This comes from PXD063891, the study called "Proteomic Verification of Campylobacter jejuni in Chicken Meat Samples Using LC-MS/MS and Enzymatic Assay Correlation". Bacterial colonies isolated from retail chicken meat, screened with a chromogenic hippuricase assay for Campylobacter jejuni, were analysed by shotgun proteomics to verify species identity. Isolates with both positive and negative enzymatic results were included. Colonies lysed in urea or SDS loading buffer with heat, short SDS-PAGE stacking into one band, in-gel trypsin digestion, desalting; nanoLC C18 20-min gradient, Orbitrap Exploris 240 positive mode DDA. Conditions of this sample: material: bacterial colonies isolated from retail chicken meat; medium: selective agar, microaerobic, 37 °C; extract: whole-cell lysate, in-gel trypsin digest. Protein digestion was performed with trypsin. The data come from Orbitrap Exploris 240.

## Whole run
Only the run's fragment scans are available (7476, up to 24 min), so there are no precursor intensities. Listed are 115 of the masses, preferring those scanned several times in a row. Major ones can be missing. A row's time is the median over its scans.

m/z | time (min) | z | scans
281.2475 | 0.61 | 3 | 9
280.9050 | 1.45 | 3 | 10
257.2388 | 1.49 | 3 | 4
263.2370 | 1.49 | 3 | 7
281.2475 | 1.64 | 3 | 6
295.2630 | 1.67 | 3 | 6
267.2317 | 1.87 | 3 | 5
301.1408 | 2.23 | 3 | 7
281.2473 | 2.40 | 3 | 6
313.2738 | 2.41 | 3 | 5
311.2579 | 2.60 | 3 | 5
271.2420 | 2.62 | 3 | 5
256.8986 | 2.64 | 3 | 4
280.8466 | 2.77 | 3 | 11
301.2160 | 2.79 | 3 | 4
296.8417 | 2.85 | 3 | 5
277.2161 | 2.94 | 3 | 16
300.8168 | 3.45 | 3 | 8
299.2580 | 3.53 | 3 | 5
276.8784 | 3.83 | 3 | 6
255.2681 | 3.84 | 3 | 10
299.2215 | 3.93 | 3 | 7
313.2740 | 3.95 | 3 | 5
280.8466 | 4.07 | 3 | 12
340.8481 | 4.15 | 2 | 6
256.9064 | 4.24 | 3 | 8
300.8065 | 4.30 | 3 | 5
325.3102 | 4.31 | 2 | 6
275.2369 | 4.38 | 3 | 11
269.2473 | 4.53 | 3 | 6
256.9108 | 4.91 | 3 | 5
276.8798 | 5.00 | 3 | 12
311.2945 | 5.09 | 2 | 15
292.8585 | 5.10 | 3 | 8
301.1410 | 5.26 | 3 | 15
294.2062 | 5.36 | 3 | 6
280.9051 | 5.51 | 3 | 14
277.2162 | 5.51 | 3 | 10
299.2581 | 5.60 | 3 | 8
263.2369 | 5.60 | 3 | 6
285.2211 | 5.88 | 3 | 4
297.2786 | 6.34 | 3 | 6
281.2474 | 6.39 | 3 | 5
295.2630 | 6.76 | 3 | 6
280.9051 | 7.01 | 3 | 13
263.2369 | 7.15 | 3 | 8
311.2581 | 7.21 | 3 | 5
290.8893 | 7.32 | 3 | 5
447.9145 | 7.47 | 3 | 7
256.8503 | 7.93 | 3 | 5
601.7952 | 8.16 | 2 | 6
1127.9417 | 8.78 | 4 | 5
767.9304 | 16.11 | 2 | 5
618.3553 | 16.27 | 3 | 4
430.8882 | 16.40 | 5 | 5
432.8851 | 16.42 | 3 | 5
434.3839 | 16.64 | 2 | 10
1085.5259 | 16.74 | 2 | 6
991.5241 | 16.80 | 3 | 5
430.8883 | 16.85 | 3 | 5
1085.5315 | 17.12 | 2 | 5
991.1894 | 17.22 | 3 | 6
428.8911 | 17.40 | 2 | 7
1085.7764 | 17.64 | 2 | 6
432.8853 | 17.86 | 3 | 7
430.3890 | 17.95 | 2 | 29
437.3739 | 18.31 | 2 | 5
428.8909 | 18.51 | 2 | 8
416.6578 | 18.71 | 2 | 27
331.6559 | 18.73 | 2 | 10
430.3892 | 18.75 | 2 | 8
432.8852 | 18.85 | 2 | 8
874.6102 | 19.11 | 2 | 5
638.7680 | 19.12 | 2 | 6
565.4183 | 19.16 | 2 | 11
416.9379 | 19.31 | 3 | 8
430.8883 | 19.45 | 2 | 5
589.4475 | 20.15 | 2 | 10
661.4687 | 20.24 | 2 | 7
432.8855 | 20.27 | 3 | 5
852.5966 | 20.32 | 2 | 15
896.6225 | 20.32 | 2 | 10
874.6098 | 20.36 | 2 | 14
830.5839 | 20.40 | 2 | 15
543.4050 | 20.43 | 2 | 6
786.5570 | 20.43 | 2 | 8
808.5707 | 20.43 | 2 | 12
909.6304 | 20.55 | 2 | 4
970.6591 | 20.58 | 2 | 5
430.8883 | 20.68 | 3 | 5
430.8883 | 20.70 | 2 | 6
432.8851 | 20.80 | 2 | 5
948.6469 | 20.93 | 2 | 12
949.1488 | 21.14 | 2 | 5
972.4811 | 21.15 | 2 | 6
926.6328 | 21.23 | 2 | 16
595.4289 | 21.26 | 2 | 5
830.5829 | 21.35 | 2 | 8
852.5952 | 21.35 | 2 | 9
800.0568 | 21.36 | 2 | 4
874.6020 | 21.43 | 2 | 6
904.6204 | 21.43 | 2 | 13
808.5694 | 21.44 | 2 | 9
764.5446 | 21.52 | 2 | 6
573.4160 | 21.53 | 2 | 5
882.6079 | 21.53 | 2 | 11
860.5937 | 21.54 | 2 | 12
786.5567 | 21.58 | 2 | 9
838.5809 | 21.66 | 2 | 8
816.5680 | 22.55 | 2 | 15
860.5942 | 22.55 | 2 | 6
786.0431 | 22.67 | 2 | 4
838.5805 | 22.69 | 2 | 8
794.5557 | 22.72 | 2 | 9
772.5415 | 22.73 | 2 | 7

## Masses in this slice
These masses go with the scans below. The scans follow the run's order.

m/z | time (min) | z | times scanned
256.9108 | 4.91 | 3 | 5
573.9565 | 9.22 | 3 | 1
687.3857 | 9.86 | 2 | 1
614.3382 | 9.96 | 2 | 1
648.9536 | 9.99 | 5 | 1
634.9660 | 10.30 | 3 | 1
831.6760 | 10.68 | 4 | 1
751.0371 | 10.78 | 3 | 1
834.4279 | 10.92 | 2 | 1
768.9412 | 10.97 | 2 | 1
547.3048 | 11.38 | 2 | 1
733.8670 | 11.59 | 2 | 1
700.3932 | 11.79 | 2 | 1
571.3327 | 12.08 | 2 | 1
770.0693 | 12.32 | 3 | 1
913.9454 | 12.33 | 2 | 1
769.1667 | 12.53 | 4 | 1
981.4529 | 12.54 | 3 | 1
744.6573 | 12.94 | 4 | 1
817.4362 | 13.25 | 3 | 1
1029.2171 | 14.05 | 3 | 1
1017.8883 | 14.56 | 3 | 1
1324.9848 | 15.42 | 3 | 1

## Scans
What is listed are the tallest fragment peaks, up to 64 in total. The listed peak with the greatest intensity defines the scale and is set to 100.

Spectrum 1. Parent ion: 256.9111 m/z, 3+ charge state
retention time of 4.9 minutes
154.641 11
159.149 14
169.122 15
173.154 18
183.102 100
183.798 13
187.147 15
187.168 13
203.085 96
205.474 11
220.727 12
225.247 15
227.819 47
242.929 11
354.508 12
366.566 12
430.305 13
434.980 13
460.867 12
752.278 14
Fragment matches: no assignments
Possible identities: unknown

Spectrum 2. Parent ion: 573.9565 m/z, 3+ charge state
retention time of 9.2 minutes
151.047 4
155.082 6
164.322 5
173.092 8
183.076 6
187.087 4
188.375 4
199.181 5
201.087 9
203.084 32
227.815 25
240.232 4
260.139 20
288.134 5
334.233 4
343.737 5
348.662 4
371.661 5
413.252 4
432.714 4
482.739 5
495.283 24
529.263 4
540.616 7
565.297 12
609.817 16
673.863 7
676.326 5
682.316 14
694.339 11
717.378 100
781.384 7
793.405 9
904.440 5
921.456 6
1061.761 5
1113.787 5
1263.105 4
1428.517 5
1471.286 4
Fragment matches: 173.09 (a2), 183.08 (b2-18), 201.09 (b2), 413.25 (int. KANV), 565.30 (y5), 676.33 (y6-18), 682.32 (b7-18), 694.34 (y6), 781.38 (b8-18), 793.41 (y7), 904.44 (y8-17), 921.46 (y8)
Possible identities:
* EAADKANVQVEAFAEK: 90%

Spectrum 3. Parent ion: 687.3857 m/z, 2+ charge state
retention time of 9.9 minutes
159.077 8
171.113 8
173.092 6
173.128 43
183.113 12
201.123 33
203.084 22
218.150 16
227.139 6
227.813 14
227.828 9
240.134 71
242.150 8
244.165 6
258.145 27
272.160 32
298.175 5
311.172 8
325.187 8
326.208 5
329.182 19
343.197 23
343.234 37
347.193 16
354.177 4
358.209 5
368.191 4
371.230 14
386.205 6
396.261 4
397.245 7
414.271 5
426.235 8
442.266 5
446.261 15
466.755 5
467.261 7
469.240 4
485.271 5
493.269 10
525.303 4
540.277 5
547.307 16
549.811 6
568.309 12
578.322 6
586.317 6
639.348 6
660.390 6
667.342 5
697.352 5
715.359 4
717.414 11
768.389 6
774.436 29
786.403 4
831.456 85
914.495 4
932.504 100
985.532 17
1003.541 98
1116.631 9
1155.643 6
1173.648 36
Fragment matches: 159.08 (int. TG), 171.11 (int. GL), 173.09 (int. AT), 173.13 (a2), 183.11 (b2-18), 201.12 (b2), 218.15 (y2), 240.13 (b3-18), 242.15 (int. GLA), 258.15 (b3), 272.16 (int. TGL), 329.18 (y3-18), 343.20 (int. TGLA), 343.23 (a4), 347.19 (y3), 371.23 (b4), 414.27 (a5), 442.27 (b5), 446.26 (y4), 466.76 (y10^2), 493.27 (y11-18^2), 525.30 (b6-18), 547.31 (y5), 549.81 (y12-18^2), 578.32 (y13-18^2), 639.35 (b8-18), 660.39 (y6), 717.41 (y7), 774.44 (y8), 831.46 (y9), 914.50 (y10-18), 932.50 (y10), 985.53 (y11-18), 1003.54 (y11), 1116.63 (y12), 1155.64 (y13-18), 1173.65 (y13)
Possible identities:
* VTGLATGGGLTVEAK: 99%

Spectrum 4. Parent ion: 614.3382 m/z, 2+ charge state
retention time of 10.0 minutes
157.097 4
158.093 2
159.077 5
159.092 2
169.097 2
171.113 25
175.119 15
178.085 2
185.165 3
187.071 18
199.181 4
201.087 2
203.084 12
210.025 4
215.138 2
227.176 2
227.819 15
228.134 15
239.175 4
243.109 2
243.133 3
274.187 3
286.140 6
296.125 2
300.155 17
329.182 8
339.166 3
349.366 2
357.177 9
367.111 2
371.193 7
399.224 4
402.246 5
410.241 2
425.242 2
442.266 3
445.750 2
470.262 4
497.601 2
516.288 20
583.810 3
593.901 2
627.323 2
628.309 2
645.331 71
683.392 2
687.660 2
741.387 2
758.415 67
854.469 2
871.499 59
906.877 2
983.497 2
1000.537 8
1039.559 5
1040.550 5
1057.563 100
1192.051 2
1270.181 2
Fragment matches: 157.10 (int. VG), 158.09 (y1-17), 159.08 (int. GE-28), 171.11 (b2), 175.12 (y1), 187.07 (int. GE), 199.18 (int. LI-28), 215.14 (int. EL-28), 227.18 (int. LI), 228.13 (b3), 243.11 (int. NQ), 243.13 (int. EL), 274.19 (y2), 286.14 (int. VGE), 300.16 (int. GEL), 329.18 (a4), 339.17 (b4-18), 357.18 (b4), 399.22 (int. VGEL), 402.25 (y3), 442.27 (a5), 470.26 (b5), 516.29 (y4), 627.32 (y5-18), 628.31 (y5-17), 645.33 (y5), 741.39 (y6-17), 758.42 (y6), 854.47 (y7-17), 871.50 (y7), 1000.54 (y8), 1039.56 (y9-18), 1057.56 (y9)
Possible identities:
* AVGELIENQVR: 99%

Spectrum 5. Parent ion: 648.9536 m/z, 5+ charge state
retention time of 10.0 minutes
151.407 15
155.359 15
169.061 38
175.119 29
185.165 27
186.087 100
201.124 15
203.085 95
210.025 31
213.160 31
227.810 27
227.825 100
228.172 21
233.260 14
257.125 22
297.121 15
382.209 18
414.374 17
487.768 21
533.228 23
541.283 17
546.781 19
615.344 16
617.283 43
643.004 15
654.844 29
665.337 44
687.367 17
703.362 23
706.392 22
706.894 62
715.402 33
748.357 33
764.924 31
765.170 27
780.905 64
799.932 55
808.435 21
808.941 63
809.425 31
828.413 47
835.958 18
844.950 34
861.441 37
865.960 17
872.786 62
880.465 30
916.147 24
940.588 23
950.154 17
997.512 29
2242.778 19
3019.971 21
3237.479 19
Fragment matches: 169.06 (b2-17), 175.12 (y1), 186.09 (b2), 487.77 (y9^2), 533.23 (y5), 643.00 (y17^3), 748.36 (y7), 861.44 (y8), 872.79 (y24^3)
Possible identities:
* GQVIVKPGSITPHTKFEGQVYILSKDEGGR: 90%

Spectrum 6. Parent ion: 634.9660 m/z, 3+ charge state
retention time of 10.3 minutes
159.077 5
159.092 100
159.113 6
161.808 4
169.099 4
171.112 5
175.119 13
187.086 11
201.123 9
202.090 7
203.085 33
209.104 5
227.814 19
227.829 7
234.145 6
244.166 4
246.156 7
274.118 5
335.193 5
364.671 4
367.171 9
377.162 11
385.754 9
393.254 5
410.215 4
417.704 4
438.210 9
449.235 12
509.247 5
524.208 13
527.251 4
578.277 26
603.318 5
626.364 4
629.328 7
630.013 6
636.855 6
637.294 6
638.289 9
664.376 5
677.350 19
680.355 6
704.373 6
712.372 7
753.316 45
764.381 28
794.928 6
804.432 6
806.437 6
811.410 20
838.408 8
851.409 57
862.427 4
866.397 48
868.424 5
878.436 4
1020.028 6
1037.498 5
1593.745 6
Fragment matches: 159.09 (y3-18^2), 209.10 (int. HA), 234.15 (y2), 274.12 (int. WS), 335.19 (y3), 367.17 (b3), 377.16 (b7^2), 410.22 (a4), 438.21 (b4), 449.24 (y4), 509.25 (b5), 578.28 (y5), 638.29 (b6), 677.35 (y6), 753.32 (b7), 764.38 (y7), 838.41 (a8), 851.41 (y8), 866.40 (b8), 1037.50 (y9)
Possible identities:
* TQHAAEDLWSSVENTSK: 99%

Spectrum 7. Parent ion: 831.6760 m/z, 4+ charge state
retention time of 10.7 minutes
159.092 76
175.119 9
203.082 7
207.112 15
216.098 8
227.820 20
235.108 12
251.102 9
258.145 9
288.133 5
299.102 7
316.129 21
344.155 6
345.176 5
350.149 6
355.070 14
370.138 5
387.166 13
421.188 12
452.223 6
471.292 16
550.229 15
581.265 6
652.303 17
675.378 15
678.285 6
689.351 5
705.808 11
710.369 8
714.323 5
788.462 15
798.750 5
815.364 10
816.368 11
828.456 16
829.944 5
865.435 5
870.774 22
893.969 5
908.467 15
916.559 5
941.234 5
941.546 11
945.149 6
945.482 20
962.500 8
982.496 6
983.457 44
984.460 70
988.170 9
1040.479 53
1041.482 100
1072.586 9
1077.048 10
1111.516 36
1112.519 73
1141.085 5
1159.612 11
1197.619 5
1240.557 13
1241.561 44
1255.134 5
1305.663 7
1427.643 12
Fragment matches: 175.12 (y1), 258.15 (b3), 345.18 (b4), 675.38 (y6), 788.46 (y7), 798.75 (y21^3), 870.77 (y23^3), 893.97 (y16^2), 908.47 (y24^3), 916.56 (y8), 962.50 (y17^2), 1077.05 (y19^2), 1141.09 (y20^2), 1197.62 (y21^2), 1255.13 (y22^2), 1305.66 (y23^2)
Possible identities:
* SGLSQQITDLQTQHEGLQGEEQKLTLASQR: 90%
Probable co-eluting peptide: AYWEAGPAYAEYNR (2+, m/z 830.87): 235.11 (b2), 421.19 (b3), 452.22 (y3), 550.23 (b4), 581.27 (y4), 652.30 (y5), 678.29 (b6), 815.36 (y6), 983.46 (y8), 1040.48 (y9), 1111.52 (y10), 1240.56 (y11)

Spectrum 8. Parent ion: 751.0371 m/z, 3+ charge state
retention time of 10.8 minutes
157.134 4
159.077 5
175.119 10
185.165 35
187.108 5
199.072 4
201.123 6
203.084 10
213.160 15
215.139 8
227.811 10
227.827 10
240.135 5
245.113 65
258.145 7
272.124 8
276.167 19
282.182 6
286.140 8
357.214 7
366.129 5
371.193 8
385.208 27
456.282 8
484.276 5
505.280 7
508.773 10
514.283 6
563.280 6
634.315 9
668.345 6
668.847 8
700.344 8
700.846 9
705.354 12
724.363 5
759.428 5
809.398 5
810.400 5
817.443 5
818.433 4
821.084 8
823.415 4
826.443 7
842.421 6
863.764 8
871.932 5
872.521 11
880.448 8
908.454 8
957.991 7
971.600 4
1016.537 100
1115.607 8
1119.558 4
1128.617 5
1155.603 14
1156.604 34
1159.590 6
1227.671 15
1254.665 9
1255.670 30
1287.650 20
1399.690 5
Fragment matches: 175.12 (y1), 634.32 (b6), 809.40 (y14^2), 817.44 (y7), 1159.59 (y10)
Possible identities:
* GVYTNVYASHDQVETIIADR: 55%

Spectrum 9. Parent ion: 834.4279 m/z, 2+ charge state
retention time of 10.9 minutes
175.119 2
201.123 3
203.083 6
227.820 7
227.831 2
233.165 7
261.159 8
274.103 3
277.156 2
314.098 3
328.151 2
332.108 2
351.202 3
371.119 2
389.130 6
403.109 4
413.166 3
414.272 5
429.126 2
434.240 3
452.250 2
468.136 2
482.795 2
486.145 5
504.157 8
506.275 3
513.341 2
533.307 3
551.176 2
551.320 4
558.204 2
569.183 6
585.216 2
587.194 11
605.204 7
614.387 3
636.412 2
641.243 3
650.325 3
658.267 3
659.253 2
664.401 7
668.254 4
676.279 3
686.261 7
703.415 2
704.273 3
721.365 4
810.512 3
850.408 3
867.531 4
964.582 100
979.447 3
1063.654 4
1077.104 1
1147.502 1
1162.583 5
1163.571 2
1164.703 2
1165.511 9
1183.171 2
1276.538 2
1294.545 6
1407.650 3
Fragment matches: 201.12 (int. TV), 274.10 (b3), 314.10 (int. DDT-18), 332.11 (int. DDT), 351.20 (int. VPGP), 371.12 (b4-18), 389.13 (b4), 403.11 (int. GDDD), 414.27 (y4), 452.25 (int. PGPVT), 482.80 (y10^2), 486.15 (b5-18), 504.16 (b5), 513.34 (y5), 551.32 (int. PGPVTV), 587.19 (b6-18), 605.20 (b6), 614.39 (y6), 676.28 (a7), 686.26 (b7-18), 704.27 (b7), 810.51 (y8), 867.53 (y9), 964.58 (y10), 1063.65 (y11), 1164.70 (y12)
Possible identities:
* TGDDDTVPGPVTVLGPK: 99%

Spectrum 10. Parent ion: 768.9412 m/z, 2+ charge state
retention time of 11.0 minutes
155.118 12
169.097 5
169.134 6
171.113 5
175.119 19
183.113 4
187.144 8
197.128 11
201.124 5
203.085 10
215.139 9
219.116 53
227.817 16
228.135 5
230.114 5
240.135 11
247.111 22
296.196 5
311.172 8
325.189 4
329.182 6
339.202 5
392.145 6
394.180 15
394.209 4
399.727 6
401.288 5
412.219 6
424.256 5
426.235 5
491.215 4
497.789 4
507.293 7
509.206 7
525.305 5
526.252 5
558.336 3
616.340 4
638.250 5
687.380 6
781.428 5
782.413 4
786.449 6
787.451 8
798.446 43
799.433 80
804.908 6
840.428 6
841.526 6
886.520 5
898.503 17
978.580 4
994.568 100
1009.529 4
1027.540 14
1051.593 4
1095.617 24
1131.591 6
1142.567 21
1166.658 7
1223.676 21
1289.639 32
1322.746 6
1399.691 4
Fragment matches: 175.12 (y1), 187.14 (a2), 197.13 (b2-18), 215.14 (b2), 228.14 (int. VGA), 230.11 (int. GAT), 296.20 (b3-18), 325.19 (int. VPQ), 329.18 (int. TVGA), 399.73 (y7^2), 401.29 (y3), 424.26 (b5-18), 497.79 (y9^2), 525.31 (b6-18), 781.43 (y7-17), 798.45 (y7), 994.57 (y9), 1095.62 (y10), 1166.66 (y11), 1223.68 (y12), 1322.75 (y13)
Possible identities:
* LTVGATPVPQGDILR: 99%

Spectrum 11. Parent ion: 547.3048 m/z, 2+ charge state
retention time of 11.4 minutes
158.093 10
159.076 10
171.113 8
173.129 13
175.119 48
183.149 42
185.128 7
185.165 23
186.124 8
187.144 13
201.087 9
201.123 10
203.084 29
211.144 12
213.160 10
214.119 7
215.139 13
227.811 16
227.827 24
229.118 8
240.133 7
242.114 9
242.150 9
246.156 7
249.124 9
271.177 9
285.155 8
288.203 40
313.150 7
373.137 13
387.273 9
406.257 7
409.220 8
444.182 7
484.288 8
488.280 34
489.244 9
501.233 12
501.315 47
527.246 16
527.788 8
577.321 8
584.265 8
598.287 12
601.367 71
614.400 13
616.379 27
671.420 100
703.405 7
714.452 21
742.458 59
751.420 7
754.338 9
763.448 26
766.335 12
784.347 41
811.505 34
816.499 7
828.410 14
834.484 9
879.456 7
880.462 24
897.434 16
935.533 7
Fragment matches: 158.09 (y1-17), 159.08 (b2), 175.12 (y1), 242.11 (b3-18), 271.18 (y5-18^2), 313.15 (b4-18), 616.38 (y6), 763.45 (y7), 834.48 (y8), 935.53 (y9)
Possible identities:
* SATAFGALLSR: 80%
Probable co-eluting peptide: EKAEELGAPILAEIR (3+, m/z 546.97): 288.20 (y2), 488.28 (y4), 601.37 (y5), 714.45 (y6), 811.51 (y7), 828.41 (b8)

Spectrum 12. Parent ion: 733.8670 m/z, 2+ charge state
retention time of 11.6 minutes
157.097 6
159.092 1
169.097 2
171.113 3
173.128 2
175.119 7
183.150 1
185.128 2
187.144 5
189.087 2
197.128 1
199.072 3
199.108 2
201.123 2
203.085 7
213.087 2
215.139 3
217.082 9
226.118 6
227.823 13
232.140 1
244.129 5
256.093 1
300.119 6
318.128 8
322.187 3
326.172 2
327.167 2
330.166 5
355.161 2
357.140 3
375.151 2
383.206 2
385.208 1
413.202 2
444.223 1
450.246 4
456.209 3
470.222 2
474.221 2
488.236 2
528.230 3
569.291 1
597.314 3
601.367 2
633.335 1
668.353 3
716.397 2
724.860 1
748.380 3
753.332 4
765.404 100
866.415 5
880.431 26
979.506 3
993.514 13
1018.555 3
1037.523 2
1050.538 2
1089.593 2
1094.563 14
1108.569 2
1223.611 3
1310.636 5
Fragment matches: 157.10 (b2), 169.10 (int. PA), 175.12 (y1), 187.14 (int. TL-28), 189.09 (int. SE-28), 197.13 (int. TL-18), 199.07 (int. SE-18), 213.09 (int. DP), 215.14 (int. TL), 217.08 (int. SE), 226.12 (b3-18), 244.13 (b3), 300.12 (int. SET-18), 318.13 (int. SET), 322.19 (y2), 326.17 (int. LDP), 330.17 (int. TLD), 355.16 (b4-18), 383.21 (y6^2), 444.22 (int. PAFQ), 450.25 (y3), 456.21 (b5-18), 474.22 (b5), 569.29 (b6-18), 597.31 (y4), 668.35 (y5), 724.86 (precursor-18^2), 748.38 (y6-17), 765.40 (y6), 880.43 (y7), 993.51 (y8), 1094.56 (y9), 1223.61 (y10), 1310.64 (y11)
Possible identities:
* GVSETLDPAFQFR: 99%

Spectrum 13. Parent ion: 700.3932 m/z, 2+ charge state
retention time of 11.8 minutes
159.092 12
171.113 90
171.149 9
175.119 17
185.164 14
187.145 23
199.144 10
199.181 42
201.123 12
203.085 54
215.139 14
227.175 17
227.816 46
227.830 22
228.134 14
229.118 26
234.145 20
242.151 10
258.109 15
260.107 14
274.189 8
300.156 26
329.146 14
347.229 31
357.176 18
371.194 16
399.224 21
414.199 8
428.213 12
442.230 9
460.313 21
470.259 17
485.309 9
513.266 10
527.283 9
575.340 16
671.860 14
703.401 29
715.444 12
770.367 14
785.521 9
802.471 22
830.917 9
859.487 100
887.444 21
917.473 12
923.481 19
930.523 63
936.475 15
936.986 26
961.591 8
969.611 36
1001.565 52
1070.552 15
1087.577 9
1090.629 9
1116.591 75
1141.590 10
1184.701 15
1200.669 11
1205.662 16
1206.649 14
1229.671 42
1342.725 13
Fragment matches: 171.11 (b2), 199.18 (int. IL-28), 201.12 (int. LS), 227.18 (int. IL), 228.13 (int. VQ), 229.12 (int. LD), 234.15 (y2), 258.11 (int. DAA), 300.16 (int. LDA), 347.23 (y3), 357.18 (int. QDI), 371.19 (int. LDAA), 399.22 (b4), 460.31 (y4), 470.26 (b5), 575.34 (y5), 703.40 (y6), 802.47 (y7), 859.49 (y8), 930.52 (y9), 1001.57 (y10), 1116.59 (y11), 1229.67 (y12)
Possible identities:
* AVLDAAGVQDILSK: 99%

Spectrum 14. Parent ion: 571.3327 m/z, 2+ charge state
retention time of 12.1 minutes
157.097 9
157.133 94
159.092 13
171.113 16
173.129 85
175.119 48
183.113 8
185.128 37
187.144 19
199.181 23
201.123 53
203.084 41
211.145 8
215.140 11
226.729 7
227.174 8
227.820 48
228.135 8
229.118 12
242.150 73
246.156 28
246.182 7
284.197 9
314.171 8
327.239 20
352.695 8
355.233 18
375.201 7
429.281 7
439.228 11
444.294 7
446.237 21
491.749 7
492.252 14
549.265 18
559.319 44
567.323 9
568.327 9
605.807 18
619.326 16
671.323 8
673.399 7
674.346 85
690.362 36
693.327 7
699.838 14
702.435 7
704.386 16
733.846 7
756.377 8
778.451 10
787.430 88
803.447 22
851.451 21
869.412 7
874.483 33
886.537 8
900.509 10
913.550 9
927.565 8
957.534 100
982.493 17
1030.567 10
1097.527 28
Fragment matches: 157.13 (a2), 171.11 (int. LG), 175.12 (y1), 185.13 (b2), 199.18 (int. LI-28), 201.12 (int. ID-28), 227.17 (int. LI), 229.12 (int. ID), 242.15 (b3), 246.16 (y2), 284.20 (int. LGL), 314.17 (int. LAE), 327.24 (a4), 355.23 (b4), 375.20 (y3), 446.24 (y4), 559.32 (y5), 674.35 (y6), 787.43 (y7), 900.51 (y8), 957.53 (y9)
Possible identities:
* ALGLIDLAEAR: 99%

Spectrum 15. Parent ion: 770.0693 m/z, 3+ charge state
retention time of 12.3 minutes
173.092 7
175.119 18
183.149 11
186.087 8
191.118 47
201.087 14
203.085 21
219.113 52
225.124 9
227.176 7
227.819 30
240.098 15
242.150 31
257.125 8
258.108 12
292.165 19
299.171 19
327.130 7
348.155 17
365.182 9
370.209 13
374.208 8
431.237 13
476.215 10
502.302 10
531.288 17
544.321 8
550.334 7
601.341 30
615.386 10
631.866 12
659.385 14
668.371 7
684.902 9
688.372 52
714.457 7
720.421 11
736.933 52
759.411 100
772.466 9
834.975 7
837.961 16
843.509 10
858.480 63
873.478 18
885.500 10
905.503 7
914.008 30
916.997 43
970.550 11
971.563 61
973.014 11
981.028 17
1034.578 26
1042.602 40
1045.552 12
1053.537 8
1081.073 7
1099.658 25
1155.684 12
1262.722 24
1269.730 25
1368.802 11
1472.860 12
Fragment matches: 173.09 (int. AE-28), 175.12 (y1), 186.09 (int. AN), 191.12 (a2), 201.09 (int. AE), 219.11 (b2), 240.10 (int. EQ-18), 242.15 (int. GIA), 257.13 (int. ANA), 258.11 (int. EQ), 292.17 (int. YK), 299.17 (int. IAN), 348.16 (b3), 370.21 (int. IANA), 374.21 (int. PIY), 431.24 (y4), 476.22 (b4), 502.30 (int. PIYK), 544.32 (y5), 550.33 (y11^2), 601.34 (y6), 615.39 (int. PIYKL), 631.87 (y12^2), 688.37 (y7), 714.46 (int. PIYKLV), 736.93 (y14^2), 759.41 (y8), 837.96 (y16^2), 858.48 (y9), 873.48 (y17^2), 917.00 (y18^2), 971.56 (y10), 981.03 (y19^2), 1045.55 (y20^2), 1081.07 (y21^2), 1099.66 (y11), 1262.72 (y12), 1472.86 (y14)
Possible identities:
* FAEQSASDPIYKLVASGIANAR: 99%

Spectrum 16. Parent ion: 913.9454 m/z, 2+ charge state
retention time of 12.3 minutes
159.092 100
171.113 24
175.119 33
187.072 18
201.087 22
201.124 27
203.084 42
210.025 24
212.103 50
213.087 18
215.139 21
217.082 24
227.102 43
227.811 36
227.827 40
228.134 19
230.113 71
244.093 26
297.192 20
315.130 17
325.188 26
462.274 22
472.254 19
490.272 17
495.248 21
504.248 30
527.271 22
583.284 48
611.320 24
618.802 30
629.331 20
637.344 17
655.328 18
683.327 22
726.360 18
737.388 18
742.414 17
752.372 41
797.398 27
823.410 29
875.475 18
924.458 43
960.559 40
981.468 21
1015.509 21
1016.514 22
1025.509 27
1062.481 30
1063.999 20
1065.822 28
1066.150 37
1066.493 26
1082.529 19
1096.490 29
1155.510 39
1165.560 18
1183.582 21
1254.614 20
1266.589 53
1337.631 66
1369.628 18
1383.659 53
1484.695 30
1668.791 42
Fragment matches: 212.10 (b3-18), 230.11 (b3), 325.19 (b4-18), 462.27 (y4), 472.25 (b5-18), 490.27 (b5), 737.39 (y7), 981.47 (y9), 1096.49 (y10), 1266.59 (y12), 1337.63 (y13), 1484.70 (y14)
Possible identities:
* GATLFAGLDDESTSALMK: 90%

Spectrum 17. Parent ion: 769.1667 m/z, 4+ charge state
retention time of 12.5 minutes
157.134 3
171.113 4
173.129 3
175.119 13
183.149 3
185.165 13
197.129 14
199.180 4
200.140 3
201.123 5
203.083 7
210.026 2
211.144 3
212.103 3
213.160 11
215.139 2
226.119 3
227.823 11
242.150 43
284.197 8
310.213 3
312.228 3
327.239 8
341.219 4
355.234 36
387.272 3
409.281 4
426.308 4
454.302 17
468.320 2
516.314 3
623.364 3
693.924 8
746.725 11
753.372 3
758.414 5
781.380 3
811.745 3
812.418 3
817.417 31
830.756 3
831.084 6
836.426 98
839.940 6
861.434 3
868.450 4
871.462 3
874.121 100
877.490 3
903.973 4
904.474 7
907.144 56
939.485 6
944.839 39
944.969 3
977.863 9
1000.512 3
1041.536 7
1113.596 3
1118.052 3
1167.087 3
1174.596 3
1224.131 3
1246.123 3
Fragment matches: 171.11 (int. AV), 175.12 (y1), 185.17 (int. VL-28), 213.16 (int. VL), 242.15 (b3), 284.20 (int. AVL), 312.23 (int. VLV), 327.24 (a4), 341.22 (int. NLI), 355.23 (b4), 387.27 (y3), 426.31 (a5), 454.30 (b5), 516.31 (y4), 746.73 (y20^3), 758.41 (y13^2), 817.42 (y22^3), 836.43 (y23^3), 839.94 (y14^2), 861.43 (y7), 874.12 (y24^3), 903.97 (y16^2), 904.47 (y16^2 M+1), 907.14 (y25^3), 939.49 (y17^2), 944.84 (y26^3), 977.86 (y27^3), 1000.51 (y8-17), 1041.54 (y19^2), 1113.60 (y9-17)
Possible identities:
* AAVLVIGPDRGFAGAYSANLIRESEELVR: 99%

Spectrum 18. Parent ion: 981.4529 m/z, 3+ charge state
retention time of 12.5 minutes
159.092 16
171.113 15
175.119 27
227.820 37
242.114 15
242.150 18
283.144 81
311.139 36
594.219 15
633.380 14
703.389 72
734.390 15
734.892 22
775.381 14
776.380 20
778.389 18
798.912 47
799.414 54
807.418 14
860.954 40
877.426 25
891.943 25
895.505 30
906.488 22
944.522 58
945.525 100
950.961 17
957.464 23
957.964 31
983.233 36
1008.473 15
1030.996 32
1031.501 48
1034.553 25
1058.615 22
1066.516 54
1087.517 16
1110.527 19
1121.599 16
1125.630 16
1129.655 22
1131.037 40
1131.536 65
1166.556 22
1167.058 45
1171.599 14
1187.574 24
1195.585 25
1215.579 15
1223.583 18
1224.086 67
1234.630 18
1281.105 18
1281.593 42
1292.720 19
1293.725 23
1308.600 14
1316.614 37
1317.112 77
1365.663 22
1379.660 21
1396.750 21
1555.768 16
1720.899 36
Fragment matches: 159.09 (imm W), 175.12 (y1), 283.14 (a2), 311.14 (b2), 594.22 (b5-17), 703.39 (y6), 734.39 (y13^2), 734.89 (y13^2 M+1), 798.91 (y14^2), 799.41 (y14^2 M+1), 891.94 (y16^2), 957.46 (y17^2), 957.96 (y17^2 M+1), 1031.00 (y18^2), 1031.50 (y18^2 M+1), 1066.52 (y19^2), 1131.04 (y20^2), 1131.54 (y20^2 M+1), 1166.56 (y21^2), 1167.06 (y21^2 M+1), 1223.58 (y22^2), 1316.61 (y24^2), 1317.11 (y24^2 M+1)
Possible identities:
* YFADNAEAFMADEPLRGPEDGTAWIR: 99%

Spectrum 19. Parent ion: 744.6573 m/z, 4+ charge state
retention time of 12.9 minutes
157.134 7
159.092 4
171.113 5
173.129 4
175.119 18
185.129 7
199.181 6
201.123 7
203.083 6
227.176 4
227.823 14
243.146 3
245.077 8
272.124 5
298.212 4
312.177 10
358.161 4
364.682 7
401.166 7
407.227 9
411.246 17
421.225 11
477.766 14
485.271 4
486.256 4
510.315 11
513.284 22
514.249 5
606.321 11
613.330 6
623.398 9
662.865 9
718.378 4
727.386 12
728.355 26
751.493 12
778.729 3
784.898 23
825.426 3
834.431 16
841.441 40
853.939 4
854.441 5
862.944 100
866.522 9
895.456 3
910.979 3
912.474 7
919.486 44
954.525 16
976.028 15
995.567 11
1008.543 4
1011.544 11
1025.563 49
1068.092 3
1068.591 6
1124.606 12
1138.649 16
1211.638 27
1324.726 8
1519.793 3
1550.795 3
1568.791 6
Fragment matches: 157.13 (int. IA-28), 171.11 (int. LG), 173.13 (int. LS-28), 175.12 (y1), 185.13 (int. IA), 199.18 (int. II-28), 201.12 (int. LS), 227.18 (int. II), 243.15 (b2), 245.08 (int. DE), 272.12 (int. GVD), 298.21 (int. IIA), 312.18 (y2), 358.16 (int. DEL), 364.68 (b6^2), 401.17 (int. GVDE), 411.25 (y3), 421.23 (b7^2), 477.77 (b8^2), 485.27 (b4), 486.26 (int. EDKL), 510.32 (y4), 513.28 (b9^2), 606.32 (y10^2), 613.33 (b5), 623.40 (y5), 662.87 (y11^2), 718.38 (y12-18^2), 727.39 (y12^2), 728.36 (b6), 751.49 (y6), 784.90 (y13^2), 825.43 (y14-18^2), 834.43 (y14^2), 841.44 (b7), 853.94 (y15-18^2), 854.44 (y15-18^2 M+1), 862.94 (y15^2), 866.52 (y7), 910.98 (y16-17^2), 919.49 (y16^2), 954.53 (b8), 976.03 (y17^2), 995.57 (y8), 1008.54 (b9-17), 1011.54 (y18^2), 1025.56 (b9), 1068.09 (y19^2), 1068.59 (y19^2 M+1), 1124.61 (y9), 1138.65 (b10), 1211.64 (y10), 1324.73 (y11), 1568.79 (y13)
Possible identities:
* NKELQDIIAILGVDELSEEDKLVVHR: 99%

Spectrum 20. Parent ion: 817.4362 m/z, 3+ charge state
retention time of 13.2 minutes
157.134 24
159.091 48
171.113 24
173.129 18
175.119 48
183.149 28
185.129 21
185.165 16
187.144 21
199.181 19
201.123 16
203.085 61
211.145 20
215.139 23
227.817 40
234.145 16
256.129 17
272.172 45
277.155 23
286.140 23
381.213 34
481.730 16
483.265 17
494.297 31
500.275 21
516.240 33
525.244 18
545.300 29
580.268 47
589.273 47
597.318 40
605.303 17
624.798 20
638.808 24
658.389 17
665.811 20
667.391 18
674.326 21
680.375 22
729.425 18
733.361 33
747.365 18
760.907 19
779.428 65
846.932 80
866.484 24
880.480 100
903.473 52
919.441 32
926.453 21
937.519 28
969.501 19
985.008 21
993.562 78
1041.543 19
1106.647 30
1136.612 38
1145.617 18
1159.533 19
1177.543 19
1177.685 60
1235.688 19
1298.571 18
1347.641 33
Fragment matches: 256.13 (b3), 483.27 (y5), 667.39 (y7), 866.48 (y9), 937.52 (y10), 1041.54 (y21^2), 1136.61 (y12), 1235.69 (y13)
Possible identities:
* SAPLSETDTLSIVAQAAQALGAAHK: 90%
Probable co-eluting peptide: GAPAAHEVWGNSVAILTGDLLFSK (3+, m/z 818.43): 234.15 (y2), 381.21 (y3), 494.30 (y4), 733.36 (b8), 779.43 (y7), 880.48 (y8), 919.44 (b9), 993.56 (y9), 1106.65 (y10), 1177.54 (b12), 1177.69 (y11), 1347.64 (b14)

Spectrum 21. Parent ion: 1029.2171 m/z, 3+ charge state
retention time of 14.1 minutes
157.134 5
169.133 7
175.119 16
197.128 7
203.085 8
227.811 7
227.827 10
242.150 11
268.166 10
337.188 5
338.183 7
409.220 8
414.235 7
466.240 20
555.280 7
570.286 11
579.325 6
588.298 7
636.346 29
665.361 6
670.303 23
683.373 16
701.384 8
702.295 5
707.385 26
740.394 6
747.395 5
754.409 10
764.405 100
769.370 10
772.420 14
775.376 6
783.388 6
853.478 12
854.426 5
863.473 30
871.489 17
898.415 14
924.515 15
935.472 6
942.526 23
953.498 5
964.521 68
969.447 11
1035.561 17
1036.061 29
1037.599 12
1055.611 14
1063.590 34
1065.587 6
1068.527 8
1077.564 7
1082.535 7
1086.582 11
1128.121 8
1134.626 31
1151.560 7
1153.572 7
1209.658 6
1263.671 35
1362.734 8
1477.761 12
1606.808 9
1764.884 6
Fragment matches: 175.12 (y1), 242.15 (b2), 701.38 (y12-18^2), 1035.56 (b18^2), 1036.06 (b18^2 M+1), 1477.76 (y26-18^2)
Possible identities:
* LQPGSWYALPQSPQLFKQLLQVAGMER: 60%
Probable co-eluting peptide: ALSGASSIALALPVASAEDVEAVTVGAGLGAYR (3+, m/z 1029.55): 338.18 (y2), 409.22 (y3), 466.24 (y4), 579.33 (y5), 636.35 (y6), 707.39 (y7), 764.41 (y8), 863.47 (y9), 871.49 (b10), 942.53 (b11), 964.52 (y10), 1055.61 (b12), 1063.59 (y11), 1134.63 (y12), 1263.67 (y13), 1362.73 (y14), 1606.81 (y16), 1764.88 (y18)

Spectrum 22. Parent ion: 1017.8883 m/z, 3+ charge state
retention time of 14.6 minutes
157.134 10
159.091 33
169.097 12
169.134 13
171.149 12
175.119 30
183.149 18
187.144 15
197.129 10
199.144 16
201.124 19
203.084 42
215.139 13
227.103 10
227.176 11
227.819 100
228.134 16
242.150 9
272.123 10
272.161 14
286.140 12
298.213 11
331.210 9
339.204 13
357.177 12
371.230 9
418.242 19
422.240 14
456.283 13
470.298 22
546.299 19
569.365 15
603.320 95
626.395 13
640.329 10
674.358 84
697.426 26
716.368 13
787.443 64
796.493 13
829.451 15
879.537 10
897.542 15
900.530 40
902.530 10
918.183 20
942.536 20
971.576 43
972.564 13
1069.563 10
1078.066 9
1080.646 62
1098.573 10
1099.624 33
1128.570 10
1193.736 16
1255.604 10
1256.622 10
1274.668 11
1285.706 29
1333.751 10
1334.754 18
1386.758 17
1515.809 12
Fragment matches: 159.09 (imm W), 171.15 (a2), 175.12 (y1), 199.14 (b2), 201.12 (int. VT), 227.18 (int. LL), 228.13 (int. GIG), 242.15 (int. IGA), 272.16 (int. TGI), 298.21 (b3), 331.21 (y3), 339.20 (int. PLGA), 371.23 (int. VTGI), 418.24 (y4), 456.28 (b5), 546.30 (y5), 569.37 (b6), 603.32 (y6), 626.40 (b7), 674.36 (y7), 697.43 (b8), 787.44 (y8), 796.49 (b9), 879.54 (b10-18), 897.54 (b10), 900.53 (y9), 971.58 (y10), 1069.56 (y21-17^2), 1078.07 (y21^2), 1099.62 (y11), 1285.71 (y12), 1386.76 (y13), 1515.81 (y14)
Possible identities:
* VVVTGIGAVTPLGATAEETWQALLAGQSGVR: 99%

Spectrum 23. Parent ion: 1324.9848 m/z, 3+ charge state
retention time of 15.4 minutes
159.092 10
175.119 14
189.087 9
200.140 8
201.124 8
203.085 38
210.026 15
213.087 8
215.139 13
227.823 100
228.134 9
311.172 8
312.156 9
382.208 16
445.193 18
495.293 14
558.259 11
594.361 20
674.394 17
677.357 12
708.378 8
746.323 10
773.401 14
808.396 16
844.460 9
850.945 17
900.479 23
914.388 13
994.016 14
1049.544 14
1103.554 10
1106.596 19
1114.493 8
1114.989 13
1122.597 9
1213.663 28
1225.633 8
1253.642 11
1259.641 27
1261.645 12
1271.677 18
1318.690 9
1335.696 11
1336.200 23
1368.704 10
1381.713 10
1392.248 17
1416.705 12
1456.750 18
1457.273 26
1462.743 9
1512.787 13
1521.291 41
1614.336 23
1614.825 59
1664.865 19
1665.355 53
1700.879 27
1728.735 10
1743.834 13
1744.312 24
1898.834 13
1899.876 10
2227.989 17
Fragment matches: 159.09 (imm W), 175.12 (y1), 189.09 (a2), 312.16 (b3-18), 445.19 (b4), 558.26 (int. WEEI), 674.39 (y5), 708.38 (y12^2), 746.32 (b7), 850.95 (y15^2), 900.48 (y16^2), 914.39 (b8-18), 1106.60 (y20^2), 1213.66 (y22^2), 1318.69 (y11), 1335.70 (y24^2), 1336.20 (y24^2 M+1), 1392.25 (y25^2), 1456.75 (y26^2), 1521.29 (y27^2), 1614.34 (y28^2), 1614.83 (y28^2 M+1), 1700.88 (y15)
Possible identities:
* DTLDEATWEEIEDTLILADVGVEPTSELVDTLRER: 90%

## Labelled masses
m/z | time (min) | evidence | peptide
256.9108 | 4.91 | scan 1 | unknown
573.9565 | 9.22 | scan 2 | EAADKANVQVEAFAEK
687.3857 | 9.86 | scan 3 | VTGLATGGGLTVEAK
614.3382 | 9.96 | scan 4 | AVGELIENQVR
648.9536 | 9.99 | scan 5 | GQVIVKPGSITPHTKFEGQVYILSKDEGGR
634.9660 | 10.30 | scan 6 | TQHAAEDLWSSVENTSK
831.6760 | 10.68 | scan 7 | SGLSQQITDLQTQHEGLQGEEQKLTLASQR
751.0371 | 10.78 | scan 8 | GVYTNVYASHDQVETIIADR (uncertain)
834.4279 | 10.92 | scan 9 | TGDDDTVPGPVTVLGPK
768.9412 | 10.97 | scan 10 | LTVGATPVPQGDILR
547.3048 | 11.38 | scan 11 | SATAFGALLSR (uncertain)
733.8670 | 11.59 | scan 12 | GVSETLDPAFQFR
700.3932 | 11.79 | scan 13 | AVLDAAGVQDILSK
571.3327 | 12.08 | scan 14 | ALGLIDLAEAR
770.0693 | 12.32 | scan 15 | FAEQSASDPIYKLVASGIANAR
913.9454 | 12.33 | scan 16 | GATLFAGLDDESTSALMK
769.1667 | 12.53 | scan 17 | AAVLVIGPDRGFAGAYSANLIRESEELVR
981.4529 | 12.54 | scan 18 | YFADNAEAFMADEPLRGPEDGTAWIR
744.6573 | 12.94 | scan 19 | NKELQDIIAILGVDELSEEDKLVVHR
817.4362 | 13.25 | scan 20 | SAPLSETDTLSIVAQAAQALGAAHK
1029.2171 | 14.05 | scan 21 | LQPGSWYALPQSPQLFKQLLQVAGMER (uncertain)
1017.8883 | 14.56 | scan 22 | VVVTGIGAVTPLGATAEETWQALLAGQSGVR
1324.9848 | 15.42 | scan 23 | DTLDEATWEEIEDTLILADVGVEPTSELVDTLRER